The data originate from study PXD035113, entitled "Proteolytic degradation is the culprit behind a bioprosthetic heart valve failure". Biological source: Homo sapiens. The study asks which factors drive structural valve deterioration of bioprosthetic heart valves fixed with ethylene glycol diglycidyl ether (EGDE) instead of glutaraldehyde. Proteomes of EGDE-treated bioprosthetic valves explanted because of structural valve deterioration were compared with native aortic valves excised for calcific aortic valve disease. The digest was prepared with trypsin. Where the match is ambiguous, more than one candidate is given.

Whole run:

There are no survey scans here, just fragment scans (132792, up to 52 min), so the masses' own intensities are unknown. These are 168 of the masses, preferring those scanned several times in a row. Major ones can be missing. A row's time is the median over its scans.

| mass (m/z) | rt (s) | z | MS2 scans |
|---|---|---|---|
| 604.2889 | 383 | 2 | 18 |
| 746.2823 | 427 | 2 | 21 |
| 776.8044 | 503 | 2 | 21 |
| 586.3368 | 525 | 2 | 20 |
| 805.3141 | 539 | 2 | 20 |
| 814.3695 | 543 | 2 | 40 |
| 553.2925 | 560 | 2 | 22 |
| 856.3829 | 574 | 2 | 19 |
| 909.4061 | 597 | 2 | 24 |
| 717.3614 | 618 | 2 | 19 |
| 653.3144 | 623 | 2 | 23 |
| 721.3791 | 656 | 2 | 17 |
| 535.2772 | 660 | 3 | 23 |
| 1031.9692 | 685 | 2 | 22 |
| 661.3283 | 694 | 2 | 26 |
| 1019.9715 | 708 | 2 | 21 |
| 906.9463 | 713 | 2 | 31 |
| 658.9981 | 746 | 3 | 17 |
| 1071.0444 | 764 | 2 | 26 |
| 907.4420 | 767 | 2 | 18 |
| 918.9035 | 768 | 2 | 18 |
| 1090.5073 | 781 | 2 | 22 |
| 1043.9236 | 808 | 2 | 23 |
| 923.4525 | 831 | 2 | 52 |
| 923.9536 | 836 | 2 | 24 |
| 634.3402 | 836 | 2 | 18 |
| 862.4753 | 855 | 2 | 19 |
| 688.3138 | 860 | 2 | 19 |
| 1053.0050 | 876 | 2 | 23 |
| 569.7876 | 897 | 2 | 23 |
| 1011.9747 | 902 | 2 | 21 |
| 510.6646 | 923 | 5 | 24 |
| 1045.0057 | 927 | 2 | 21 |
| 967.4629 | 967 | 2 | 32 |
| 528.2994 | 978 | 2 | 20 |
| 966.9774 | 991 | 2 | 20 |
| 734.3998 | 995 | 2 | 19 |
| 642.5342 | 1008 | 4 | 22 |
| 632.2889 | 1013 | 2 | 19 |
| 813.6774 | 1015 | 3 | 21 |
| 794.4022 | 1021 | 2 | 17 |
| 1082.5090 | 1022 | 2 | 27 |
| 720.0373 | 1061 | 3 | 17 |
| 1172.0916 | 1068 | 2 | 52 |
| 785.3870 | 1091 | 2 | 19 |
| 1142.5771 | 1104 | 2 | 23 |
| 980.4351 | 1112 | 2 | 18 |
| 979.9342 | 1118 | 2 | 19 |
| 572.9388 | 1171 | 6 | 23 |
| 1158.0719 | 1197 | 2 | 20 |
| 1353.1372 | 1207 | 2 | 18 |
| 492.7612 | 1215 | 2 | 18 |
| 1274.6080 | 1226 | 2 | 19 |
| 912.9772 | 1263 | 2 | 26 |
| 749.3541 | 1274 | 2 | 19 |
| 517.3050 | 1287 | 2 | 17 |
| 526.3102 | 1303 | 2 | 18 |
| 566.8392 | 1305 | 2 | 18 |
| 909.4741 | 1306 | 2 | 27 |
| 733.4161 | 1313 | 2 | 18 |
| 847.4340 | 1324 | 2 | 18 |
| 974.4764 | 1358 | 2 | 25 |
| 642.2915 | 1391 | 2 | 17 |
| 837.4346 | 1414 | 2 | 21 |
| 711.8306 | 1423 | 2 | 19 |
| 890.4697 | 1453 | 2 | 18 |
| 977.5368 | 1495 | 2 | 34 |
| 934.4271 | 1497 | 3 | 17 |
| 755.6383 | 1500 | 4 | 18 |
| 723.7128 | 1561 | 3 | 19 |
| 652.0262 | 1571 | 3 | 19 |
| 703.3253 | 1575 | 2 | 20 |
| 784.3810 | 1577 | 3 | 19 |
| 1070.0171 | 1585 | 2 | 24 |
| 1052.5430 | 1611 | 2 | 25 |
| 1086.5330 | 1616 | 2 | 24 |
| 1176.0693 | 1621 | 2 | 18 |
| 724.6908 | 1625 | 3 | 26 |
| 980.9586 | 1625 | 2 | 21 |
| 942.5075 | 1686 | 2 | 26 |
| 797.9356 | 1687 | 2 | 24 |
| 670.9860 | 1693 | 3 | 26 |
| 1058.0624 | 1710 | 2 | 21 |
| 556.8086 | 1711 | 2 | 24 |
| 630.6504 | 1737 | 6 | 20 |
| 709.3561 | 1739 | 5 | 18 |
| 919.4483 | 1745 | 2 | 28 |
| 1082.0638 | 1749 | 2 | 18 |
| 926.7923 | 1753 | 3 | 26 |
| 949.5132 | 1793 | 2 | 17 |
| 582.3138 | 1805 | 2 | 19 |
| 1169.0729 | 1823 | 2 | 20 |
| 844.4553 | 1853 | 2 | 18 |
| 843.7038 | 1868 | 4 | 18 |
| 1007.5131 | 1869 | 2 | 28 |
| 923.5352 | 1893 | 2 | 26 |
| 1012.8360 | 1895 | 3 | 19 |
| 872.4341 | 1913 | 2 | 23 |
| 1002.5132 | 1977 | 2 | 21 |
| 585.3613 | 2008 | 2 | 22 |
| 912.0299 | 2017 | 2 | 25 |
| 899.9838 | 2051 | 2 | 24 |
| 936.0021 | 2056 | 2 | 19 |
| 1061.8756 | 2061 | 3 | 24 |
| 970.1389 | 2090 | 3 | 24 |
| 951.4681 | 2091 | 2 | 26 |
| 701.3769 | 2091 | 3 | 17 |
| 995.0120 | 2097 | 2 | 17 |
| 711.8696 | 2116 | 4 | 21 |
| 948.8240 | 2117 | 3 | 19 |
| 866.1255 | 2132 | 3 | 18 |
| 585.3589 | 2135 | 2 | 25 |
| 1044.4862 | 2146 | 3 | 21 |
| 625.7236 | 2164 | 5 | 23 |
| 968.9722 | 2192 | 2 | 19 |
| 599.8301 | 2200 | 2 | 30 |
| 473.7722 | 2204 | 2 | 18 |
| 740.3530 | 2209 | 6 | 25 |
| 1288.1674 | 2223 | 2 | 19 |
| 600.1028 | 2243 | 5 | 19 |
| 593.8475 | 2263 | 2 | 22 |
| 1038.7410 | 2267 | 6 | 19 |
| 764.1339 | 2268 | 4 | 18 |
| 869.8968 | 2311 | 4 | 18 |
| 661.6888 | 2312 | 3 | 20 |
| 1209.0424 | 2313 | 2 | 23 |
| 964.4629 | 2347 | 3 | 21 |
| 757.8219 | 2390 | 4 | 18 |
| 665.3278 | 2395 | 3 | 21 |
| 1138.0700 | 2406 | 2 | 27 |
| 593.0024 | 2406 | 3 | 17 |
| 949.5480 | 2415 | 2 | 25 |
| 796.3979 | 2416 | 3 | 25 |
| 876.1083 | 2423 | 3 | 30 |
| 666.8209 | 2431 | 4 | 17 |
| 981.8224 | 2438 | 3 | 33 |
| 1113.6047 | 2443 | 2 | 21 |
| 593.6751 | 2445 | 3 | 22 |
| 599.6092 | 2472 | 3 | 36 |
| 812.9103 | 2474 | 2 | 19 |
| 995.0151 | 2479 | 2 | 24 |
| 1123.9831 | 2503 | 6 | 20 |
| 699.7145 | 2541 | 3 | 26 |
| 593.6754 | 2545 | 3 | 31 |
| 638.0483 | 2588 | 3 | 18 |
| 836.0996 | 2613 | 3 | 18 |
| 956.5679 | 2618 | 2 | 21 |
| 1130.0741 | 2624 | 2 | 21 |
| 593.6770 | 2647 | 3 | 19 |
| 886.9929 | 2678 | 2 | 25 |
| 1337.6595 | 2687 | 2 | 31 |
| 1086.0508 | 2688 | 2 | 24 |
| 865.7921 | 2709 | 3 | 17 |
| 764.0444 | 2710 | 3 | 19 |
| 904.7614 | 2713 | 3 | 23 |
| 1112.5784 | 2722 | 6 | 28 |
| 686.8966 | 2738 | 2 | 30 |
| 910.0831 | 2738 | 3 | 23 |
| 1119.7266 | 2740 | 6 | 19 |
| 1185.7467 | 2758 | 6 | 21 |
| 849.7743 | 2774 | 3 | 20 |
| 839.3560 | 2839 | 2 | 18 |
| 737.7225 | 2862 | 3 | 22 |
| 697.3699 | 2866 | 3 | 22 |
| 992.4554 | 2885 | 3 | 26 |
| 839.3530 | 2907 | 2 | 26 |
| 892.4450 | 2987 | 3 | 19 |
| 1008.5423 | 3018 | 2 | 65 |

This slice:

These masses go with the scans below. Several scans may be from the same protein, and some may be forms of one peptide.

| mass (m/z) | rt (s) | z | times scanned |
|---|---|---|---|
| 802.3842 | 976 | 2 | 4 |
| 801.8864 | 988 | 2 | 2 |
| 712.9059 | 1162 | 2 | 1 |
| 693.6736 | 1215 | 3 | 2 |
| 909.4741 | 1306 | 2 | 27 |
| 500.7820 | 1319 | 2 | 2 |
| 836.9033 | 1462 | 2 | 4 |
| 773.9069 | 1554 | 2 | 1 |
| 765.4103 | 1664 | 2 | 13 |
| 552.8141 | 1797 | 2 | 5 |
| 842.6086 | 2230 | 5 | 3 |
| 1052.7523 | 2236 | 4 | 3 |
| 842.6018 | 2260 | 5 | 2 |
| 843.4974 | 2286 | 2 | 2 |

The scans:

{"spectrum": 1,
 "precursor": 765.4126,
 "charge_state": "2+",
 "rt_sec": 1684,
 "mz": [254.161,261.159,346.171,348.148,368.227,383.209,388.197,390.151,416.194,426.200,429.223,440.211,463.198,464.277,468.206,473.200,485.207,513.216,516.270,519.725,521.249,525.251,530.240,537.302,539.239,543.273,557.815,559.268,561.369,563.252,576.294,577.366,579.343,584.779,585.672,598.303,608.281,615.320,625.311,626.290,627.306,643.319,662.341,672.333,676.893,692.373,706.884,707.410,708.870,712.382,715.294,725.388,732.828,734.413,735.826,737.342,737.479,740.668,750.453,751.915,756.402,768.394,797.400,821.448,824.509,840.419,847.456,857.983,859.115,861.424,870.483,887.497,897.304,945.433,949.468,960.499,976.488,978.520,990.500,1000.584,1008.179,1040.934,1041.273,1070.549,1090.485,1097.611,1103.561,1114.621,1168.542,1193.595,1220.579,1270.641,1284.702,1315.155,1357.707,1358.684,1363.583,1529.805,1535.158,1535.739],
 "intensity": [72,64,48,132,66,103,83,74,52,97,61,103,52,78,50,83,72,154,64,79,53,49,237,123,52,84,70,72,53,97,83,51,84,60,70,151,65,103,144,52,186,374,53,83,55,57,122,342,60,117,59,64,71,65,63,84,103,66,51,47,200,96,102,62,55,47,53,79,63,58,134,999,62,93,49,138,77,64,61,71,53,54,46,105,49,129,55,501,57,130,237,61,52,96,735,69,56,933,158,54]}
Rank 1: D[Carbamidomethyl]RNSILWQKANK (very low); else [Carbamidomethyl]-DRNSILWQKANK (very low)
Protein: Titin (TTN, Q8WZ42), if the peptide is right
Peak labels (best match): y(2) +NK 261.159, y(7) 887.497, y(8) +I 1000.584, b(4) 530.240, b(5) +I 643.319, b(6) +L 756.402, b(8) +WQ 1070.549, b(11)(2+) +KAN 692.373, y(7)-NH3 870.483, b(4)-NH3 513.216, b(5)-H2O 625.311, b(5)-NH3 626.290

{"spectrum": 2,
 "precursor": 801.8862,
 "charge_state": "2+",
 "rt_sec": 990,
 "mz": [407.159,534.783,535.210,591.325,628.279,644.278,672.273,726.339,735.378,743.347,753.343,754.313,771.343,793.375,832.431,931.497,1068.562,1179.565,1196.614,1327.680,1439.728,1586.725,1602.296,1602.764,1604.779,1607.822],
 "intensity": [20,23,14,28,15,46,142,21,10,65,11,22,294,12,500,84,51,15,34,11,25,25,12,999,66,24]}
Rank 1: YNEQHVPGSPFTAR (high)
Protein: Filamin-A (FLNA, P21333)
Peak labels: y(5) 591.325, y(7) +GS 735.378, y(8) +P 832.431, y(9) +V 931.497, y(10) +H 1068.562, y(10)(2+) 534.783, y(11) +Q 1196.614, b(3) +YNE 407.159, b(4) +Q 535.210, b(5) +H 672.273, b(6) +V 771.343, b(6)-NH3 754.313, a(5) 644.278, a(6) 743.347, parent-NH3(2+) 793.375, parent 1602.764

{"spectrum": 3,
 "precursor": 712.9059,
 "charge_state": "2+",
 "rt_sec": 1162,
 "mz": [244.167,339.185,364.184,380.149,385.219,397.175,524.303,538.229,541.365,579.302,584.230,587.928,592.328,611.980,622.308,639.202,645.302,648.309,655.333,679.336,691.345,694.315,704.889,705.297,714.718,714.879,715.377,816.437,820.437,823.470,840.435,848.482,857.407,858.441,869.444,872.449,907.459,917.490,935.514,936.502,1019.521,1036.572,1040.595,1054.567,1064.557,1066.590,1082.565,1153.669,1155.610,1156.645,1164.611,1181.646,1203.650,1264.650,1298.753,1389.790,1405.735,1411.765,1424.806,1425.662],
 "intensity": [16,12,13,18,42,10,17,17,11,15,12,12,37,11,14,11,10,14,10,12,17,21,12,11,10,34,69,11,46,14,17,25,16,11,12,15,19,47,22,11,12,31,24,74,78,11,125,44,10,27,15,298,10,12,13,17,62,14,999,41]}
Rank 1: LRN[Deamidated]GHVGISFVPK (high)
Protein: Filamin-A (FLNA, P21333)
Peak labels: y(2) +PK 244.167, y(10) 1040.595, y(11) +N[Deamidated] 1155.610, b(3) +LRN[Deamidated] 385.219, b(5) +GH 579.302, b(8) +VGI 848.482, b(9) +S 935.514, b(10) +F 1082.565, b(11) +V 1181.646, b(9)-H2O 917.490, b(10)-H2O 1064.557, b(11)-NH3 1164.611, parent 1424.806

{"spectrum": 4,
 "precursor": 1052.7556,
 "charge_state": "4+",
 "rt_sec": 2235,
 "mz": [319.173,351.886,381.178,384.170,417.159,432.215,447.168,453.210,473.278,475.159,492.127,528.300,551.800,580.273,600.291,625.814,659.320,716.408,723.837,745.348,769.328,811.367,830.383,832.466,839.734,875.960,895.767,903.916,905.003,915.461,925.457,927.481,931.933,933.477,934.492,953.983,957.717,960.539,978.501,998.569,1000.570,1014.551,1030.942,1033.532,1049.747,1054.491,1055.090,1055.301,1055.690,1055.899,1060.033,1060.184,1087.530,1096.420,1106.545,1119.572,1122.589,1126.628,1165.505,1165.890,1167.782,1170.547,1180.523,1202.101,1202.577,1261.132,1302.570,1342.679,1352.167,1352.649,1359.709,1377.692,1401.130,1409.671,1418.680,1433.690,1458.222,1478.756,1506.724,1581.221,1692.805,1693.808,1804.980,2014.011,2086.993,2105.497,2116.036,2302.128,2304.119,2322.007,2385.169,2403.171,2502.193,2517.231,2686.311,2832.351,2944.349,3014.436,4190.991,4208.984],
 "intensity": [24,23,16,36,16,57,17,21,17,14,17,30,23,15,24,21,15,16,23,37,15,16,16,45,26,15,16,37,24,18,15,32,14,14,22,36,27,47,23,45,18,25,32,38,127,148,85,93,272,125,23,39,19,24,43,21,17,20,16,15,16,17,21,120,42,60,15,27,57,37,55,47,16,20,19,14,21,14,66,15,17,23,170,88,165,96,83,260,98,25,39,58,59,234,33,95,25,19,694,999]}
Rank 1: YFAHSILTVSEEEWNTGQTYTC[Carbamidomethyl]VVAHEALPNRVTER (fairly high)
Protein: Immunoglobulin mu heavy chain (P0DOX6)
Peak labels: y(9)(2+) 528.300, y(15)(2+) 875.960, y(18) +TYT 2116.036, b(8) 933.477, b(10) +VS 1119.572, b(12) +EE 1377.692, b(13) +E 1506.724, b(14) +W 1692.805, b(15)(2+) +N 903.916, y(21)-NH3 2385.169, y(23)-H2O(2+) 1342.679, y(35)-H2O(2+) 2014.011, b(8)-H2O 915.461, b(9)-H2O 1014.551, b(20)-NH3(2+) 1170.547, b(14) iso1 1693.808

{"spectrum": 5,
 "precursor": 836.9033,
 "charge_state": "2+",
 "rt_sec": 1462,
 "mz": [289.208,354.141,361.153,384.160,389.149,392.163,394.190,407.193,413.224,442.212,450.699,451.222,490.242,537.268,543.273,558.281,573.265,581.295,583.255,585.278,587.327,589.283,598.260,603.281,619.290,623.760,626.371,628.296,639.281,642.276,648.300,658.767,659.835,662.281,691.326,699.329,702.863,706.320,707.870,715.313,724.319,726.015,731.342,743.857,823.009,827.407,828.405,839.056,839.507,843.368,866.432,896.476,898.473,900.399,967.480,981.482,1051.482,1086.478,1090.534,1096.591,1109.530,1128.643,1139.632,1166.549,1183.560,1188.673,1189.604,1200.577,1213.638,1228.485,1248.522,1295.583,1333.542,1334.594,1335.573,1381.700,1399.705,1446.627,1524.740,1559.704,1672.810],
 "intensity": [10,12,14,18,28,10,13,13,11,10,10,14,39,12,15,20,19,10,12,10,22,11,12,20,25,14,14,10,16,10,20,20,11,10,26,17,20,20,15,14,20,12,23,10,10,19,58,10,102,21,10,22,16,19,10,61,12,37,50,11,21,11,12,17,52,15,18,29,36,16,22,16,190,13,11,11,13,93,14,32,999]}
Rank 1: LLISC[Carbamidomethyl]WGHSEPSMR (high)
Protein: 5'-3' exonuclease PLD3 (PLD3, Q8IV08)
Peak labels: y(4) 490.242, y(5) +E 619.290, y(6) +S 706.320, y(7) +H 843.368, y(8) +G 900.399, y(8)(2+) 450.699, y(9) +W 1086.478, y(10)(2+) +C[Carbamidomethyl] 623.760, y(11) +S 1333.542, y(12) +I 1446.627, y(13) +L 1559.704, b(5) 587.327, b(8) +WGH 967.480, b(10) +SE 1183.560, y(10)-H2O 1228.485, y(11)-NH3(2+) 658.767, y(12)-NH3(2+) 715.313, int. HSE 354.141, int. ISC[Carbamidomethyl] 361.153

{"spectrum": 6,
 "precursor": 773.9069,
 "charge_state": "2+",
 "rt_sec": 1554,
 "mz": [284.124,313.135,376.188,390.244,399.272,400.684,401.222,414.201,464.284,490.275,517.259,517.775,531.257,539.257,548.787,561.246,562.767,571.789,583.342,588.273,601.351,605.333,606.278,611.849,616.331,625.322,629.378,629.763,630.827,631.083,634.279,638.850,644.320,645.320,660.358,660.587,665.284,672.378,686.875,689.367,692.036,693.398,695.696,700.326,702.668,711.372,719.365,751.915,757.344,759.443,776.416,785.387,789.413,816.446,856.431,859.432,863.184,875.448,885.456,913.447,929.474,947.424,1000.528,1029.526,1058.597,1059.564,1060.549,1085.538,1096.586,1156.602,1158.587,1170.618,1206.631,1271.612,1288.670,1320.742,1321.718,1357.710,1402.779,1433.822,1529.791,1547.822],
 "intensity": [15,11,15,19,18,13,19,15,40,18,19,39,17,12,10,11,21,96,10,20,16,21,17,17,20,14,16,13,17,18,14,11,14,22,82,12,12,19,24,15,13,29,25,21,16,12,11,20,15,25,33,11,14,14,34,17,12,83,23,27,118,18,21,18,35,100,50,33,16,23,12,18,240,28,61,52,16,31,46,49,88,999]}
Rank 1: none found

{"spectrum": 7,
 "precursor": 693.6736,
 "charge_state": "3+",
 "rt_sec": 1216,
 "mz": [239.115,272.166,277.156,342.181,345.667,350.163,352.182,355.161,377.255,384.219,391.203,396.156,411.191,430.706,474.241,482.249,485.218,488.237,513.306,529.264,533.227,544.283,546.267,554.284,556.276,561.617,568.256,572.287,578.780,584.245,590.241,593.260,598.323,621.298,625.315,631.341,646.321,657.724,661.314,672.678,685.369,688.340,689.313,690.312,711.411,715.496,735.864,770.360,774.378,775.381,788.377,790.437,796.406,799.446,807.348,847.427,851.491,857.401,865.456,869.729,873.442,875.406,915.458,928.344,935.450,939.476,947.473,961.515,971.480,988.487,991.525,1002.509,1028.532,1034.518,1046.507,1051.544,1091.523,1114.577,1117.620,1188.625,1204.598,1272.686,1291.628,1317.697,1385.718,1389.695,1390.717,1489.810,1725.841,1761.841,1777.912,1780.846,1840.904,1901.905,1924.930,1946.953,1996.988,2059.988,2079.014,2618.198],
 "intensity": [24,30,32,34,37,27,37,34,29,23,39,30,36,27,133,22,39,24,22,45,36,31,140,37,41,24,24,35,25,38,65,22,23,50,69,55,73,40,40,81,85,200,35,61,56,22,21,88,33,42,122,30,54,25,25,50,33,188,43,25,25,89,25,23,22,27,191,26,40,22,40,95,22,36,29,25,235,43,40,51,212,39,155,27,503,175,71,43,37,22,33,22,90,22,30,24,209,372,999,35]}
Rank 1: KYHEMVGVIFSDTFSYR (medium); else KYHEMVGVFISDTFSYR (very low)
Protein: ATP-binding cassette sub-family A member 10 (ABCA10, Q8WWZ4), if the peptide is right
Peak labels (best match): y(4) 572.287, y(7) +SDT 875.406, y(12) 1390.717, b(5) 689.313, b(6) +V 788.377, b(10) 1204.598, b(11) +S 1291.628, b(11)(2+) 646.321, b(6)-H2O 770.360, a(5) 661.314, parent 2079.014

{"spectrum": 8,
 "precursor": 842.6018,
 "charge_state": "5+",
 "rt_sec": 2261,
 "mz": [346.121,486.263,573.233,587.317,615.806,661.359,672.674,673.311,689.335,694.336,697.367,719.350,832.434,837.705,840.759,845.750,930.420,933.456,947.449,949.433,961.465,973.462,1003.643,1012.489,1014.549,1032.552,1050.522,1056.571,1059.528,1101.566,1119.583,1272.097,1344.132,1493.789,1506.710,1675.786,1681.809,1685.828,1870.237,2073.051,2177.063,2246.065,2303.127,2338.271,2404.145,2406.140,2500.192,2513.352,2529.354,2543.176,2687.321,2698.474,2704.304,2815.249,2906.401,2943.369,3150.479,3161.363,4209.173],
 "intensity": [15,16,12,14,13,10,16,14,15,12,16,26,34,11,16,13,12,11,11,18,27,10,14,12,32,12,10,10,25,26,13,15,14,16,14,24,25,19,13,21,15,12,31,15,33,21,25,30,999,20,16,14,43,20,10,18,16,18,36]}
Rank 1: YFAHSILTVSEEEWNTGQTYTC[Carbamidomethyl]VVAHEALPN[Deamidated]RVTER (very low)
Protein: Immunoglobulin mu heavy chain (P0DOX6), if the peptide is right
Peak labels: y(9) 1056.571, y(12)(2+) +AHE 697.367, y(17)(3+) 672.674, b(6) 719.350, b(7) +L 832.434, b(9) +TV 1032.552, b(10) +S 1119.583, b(12)(2+) +EE 689.335, b(13) +E 1506.710, y(4)-H2O 486.263, y(18)-NH3(2+) 1050.522, y(22)-NH3 2500.192, y(25)-H2O 2943.369, b(9)-H2O 1014.549, b(10)-H2O 1101.566, b(11)-H2O(2+) 615.806

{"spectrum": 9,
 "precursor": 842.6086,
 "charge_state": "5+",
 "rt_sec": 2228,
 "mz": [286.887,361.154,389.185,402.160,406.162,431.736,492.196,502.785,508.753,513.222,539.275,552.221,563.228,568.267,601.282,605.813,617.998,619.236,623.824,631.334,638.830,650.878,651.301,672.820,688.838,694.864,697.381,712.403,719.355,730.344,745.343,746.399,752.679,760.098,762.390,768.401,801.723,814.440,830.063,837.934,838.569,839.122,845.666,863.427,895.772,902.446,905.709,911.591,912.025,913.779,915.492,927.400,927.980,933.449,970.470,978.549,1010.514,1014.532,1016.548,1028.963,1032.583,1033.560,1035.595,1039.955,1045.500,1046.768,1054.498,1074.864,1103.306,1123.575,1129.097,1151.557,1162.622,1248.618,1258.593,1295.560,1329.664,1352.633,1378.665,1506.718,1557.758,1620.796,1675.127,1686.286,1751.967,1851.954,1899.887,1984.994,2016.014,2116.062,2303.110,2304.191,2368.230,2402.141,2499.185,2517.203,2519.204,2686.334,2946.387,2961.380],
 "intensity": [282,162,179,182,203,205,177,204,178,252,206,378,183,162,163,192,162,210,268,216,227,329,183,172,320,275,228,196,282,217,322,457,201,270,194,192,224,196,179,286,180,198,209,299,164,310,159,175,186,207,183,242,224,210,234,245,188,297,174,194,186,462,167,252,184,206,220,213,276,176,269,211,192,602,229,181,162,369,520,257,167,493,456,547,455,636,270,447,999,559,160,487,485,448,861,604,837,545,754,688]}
Rank 1: YFAHSILTVSEEEWNTGETYTC[Carbamidomethyl]VVAHEALPNRVTER (medium)
Protein: Immunoglobulin heavy constant mu (IGHM, P01871), if the peptide is right
Peak labels: y(13)(2+) 746.399, y(16) +TC[Carbamidomethyl]V 1851.954, y(16)(3+) 617.998, y(18) +TY 2116.062, y(20)(2+) +GE 1151.557, y(21)(3+) +T 801.723, y(22) +N 2517.203, y(25) +EEW 2961.380, b(6) 719.355, b(11) 1248.618, b(13) +EE 1506.718, y(22)-H2O 2499.185, b(7)-H2O 814.440, b(9)-H2O 1014.532, int. TC[Carbamidomethyl]V 361.154, int. NTGE 402.160

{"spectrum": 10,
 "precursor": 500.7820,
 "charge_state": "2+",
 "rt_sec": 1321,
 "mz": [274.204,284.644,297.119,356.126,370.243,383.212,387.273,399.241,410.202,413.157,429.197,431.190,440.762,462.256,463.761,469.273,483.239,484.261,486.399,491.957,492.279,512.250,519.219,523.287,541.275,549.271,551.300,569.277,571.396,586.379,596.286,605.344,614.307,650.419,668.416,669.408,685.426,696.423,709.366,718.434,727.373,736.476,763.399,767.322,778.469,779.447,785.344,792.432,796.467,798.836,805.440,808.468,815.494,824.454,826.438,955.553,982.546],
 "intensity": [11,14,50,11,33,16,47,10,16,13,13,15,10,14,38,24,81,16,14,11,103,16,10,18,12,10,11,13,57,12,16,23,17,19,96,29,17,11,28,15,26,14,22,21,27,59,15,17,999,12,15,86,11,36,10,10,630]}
Rank 1: GFVYFIVR (medium)
Protein: Protein furry homolog-like (FRYL, O94915), if the peptide is right
Peak labels: y(3) +IVR 387.273, y(6) +VYF 796.467, b(5) 614.307, b(6) +I 727.373, b(7) +V 826.438, y(3)-NH3 370.243, y(6)-NH3 779.447, y(7)-NH3(2+) 463.761, b(5)-H2O 596.286, b(6)-H2O 709.366, parent-NH3(2+) 492.279, int. FVY 410.202, int. VYFI 523.287

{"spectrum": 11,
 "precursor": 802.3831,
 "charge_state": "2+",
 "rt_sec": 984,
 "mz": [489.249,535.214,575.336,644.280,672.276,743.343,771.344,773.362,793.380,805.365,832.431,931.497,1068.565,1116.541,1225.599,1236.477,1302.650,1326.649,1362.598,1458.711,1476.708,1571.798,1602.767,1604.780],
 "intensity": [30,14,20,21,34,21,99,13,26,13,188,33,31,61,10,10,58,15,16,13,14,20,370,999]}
Rank 1: YNEQHVPGSPFTAR via the M+1 peak (low)
Protein: Filamin-A (FLNA, P21333), if the peptide is right
Peak labels: y(8) 832.431, y(9) +V 931.497, y(10) +H 1068.565, b(4) 535.214, b(5) +H 672.276, b(6) +V 771.344, a(5) 644.280, a(6) 743.343, parent-NH3(2+) 793.380, parent 1602.767

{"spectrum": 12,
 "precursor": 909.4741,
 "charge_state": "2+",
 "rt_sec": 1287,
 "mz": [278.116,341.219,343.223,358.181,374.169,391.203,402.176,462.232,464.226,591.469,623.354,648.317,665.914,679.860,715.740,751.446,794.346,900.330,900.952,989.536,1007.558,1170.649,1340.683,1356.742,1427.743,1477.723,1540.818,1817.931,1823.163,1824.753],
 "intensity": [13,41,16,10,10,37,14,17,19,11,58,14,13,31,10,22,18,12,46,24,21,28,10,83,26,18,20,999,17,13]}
Rank 1: NYLAWYQQKPGQPPK (high)
Protein: Immunoglobulin kappa variable 4-1 (IGKV4-1, P06312)
Peak labels: y(3) +PPK 341.219, y(6) +PGQ 623.354, y(7) +K 751.446, y(9) +QQ 1007.558, y(10) +Y 1170.649, y(12) +AW 1427.743, y(13) +L 1540.818, b(2) +NY 278.116, b(3) +L 391.203, b(4) +A 462.232, b(5) +W 648.317, b(12) 1477.723, b(3)-NH3 374.169, b(6)-NH3 794.346, parent-NH3(2+) 900.952, parent 1817.931

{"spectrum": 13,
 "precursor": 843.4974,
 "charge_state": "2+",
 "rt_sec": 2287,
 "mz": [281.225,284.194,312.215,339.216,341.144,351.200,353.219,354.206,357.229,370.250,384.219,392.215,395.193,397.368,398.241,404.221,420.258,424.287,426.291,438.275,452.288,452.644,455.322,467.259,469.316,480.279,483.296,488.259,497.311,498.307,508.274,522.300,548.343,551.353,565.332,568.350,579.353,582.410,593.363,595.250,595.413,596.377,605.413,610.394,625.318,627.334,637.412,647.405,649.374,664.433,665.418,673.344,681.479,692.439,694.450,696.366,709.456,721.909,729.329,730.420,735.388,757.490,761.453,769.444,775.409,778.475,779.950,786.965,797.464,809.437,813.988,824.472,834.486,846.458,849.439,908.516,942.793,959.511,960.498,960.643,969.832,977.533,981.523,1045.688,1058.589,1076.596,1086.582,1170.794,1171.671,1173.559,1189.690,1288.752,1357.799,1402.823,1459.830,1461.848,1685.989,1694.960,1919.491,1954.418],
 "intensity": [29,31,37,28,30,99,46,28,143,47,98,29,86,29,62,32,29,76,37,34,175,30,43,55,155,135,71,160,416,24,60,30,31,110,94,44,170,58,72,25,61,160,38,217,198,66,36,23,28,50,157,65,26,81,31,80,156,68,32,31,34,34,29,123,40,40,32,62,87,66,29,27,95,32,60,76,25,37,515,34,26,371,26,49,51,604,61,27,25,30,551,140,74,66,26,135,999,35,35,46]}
Rank 1: T[Dehydrated]TAKLIVEGAVVEFVK (very low); else TT[Dehydrated]AKLIVEGAVVEFVK (very low)
Protein: Titin (TTN, Q8WZ42), if the peptide is right
Peak labels (best match): y(4) 522.300, y(9) 977.533, y(10) +V 1076.596, y(11) +I 1189.690, b(4) 384.219, b(5) +L 497.311, b(6) +I 610.394, b(7) +V 709.456, y(9)-H2O 959.511, y(9)-NH3 960.498, y(10)-H2O 1058.589, y(11)-H2O 1171.671, b(5)-NH3 480.279, b(6)-NH3 593.363, b(7)-NH3 692.439, a(5) 469.316, parent-H2O(2+) 834.486, parent 1685.989

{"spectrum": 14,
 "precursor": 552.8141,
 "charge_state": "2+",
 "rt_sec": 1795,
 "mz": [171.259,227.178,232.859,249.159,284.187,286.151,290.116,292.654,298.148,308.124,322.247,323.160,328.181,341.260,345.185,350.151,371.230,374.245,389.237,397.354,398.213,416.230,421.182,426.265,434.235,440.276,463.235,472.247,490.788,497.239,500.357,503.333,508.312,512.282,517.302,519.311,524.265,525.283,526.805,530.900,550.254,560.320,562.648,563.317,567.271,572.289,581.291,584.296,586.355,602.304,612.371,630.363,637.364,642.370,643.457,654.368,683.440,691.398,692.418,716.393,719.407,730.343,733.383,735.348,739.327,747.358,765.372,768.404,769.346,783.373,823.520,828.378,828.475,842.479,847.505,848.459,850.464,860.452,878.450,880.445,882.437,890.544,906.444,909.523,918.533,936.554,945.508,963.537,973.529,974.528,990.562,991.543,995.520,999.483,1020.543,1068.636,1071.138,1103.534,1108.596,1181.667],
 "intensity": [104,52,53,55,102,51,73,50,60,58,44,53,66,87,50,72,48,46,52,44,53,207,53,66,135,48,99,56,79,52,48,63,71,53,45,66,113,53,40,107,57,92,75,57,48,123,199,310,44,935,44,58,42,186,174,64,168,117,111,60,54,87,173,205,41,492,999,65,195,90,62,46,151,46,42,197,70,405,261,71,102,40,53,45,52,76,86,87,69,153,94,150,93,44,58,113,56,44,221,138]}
Rank 1: no confident match

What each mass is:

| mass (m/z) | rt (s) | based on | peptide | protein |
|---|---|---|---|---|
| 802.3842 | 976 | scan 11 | YNEQHVPGSPFTAR via the M+1 peak (uncertain) | FLNA, if the peptide is right |
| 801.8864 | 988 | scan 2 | YNEQHVPGSPFTAR | FLNA |
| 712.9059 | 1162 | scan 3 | LRN[Deamidated]GHVGISFVPK | FLNA |
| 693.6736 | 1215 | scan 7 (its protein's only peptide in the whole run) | KYHEMVGVIFSDTFSYR (uncertain) | ABCA10, if the peptide is right (rests on one peptide) |
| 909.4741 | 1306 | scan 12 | NYLAWYQQKPGQPPK | IGKV4-1 |
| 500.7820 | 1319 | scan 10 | GFVYFIVR (uncertain) | FRYL, if the peptide is right |
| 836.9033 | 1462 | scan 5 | LLISC[Carbamidomethyl]WGHSEPSMR | PLD3 |
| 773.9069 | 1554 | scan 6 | unassigned | - |
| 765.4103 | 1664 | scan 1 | D[Carbamidomethyl]RNSILWQKANK (only a guess) | TTN, if the peptide is right |
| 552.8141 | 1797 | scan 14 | unassigned | - |
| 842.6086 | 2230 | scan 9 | YFAHSILTVSEEEWNTGETYTC[Carbamidomethyl]VVAHEALPNRVTER (uncertain) | IGHM, if the peptide is right |
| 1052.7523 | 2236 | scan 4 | YFAHSILTVSEEEWNTGQTYTC[Carbamidomethyl]VVAHEALPNRVTER | Immunoglobulin mu heavy chain (P0DOX6) |
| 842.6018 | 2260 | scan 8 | YFAHSILTVSEEEWNTGQTYTC[Carbamidomethyl]VVAHEALPN[Deamidated]RVTER (only a guess) | Immunoglobulin mu heavy chain (P0DOX6), if the peptide is right |
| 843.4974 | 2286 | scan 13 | T[Dehydrated]TAKLIVEGAVVEFVK (only a guess) | TTN, if the peptide is right |

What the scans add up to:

- Scans 2 and 3: 2 peptides of Filamin-A (FLNA, P21333). These scans cover residues 1938-1951 and 2002-2014 of its 2647 residues. Scan 11 may belong here too.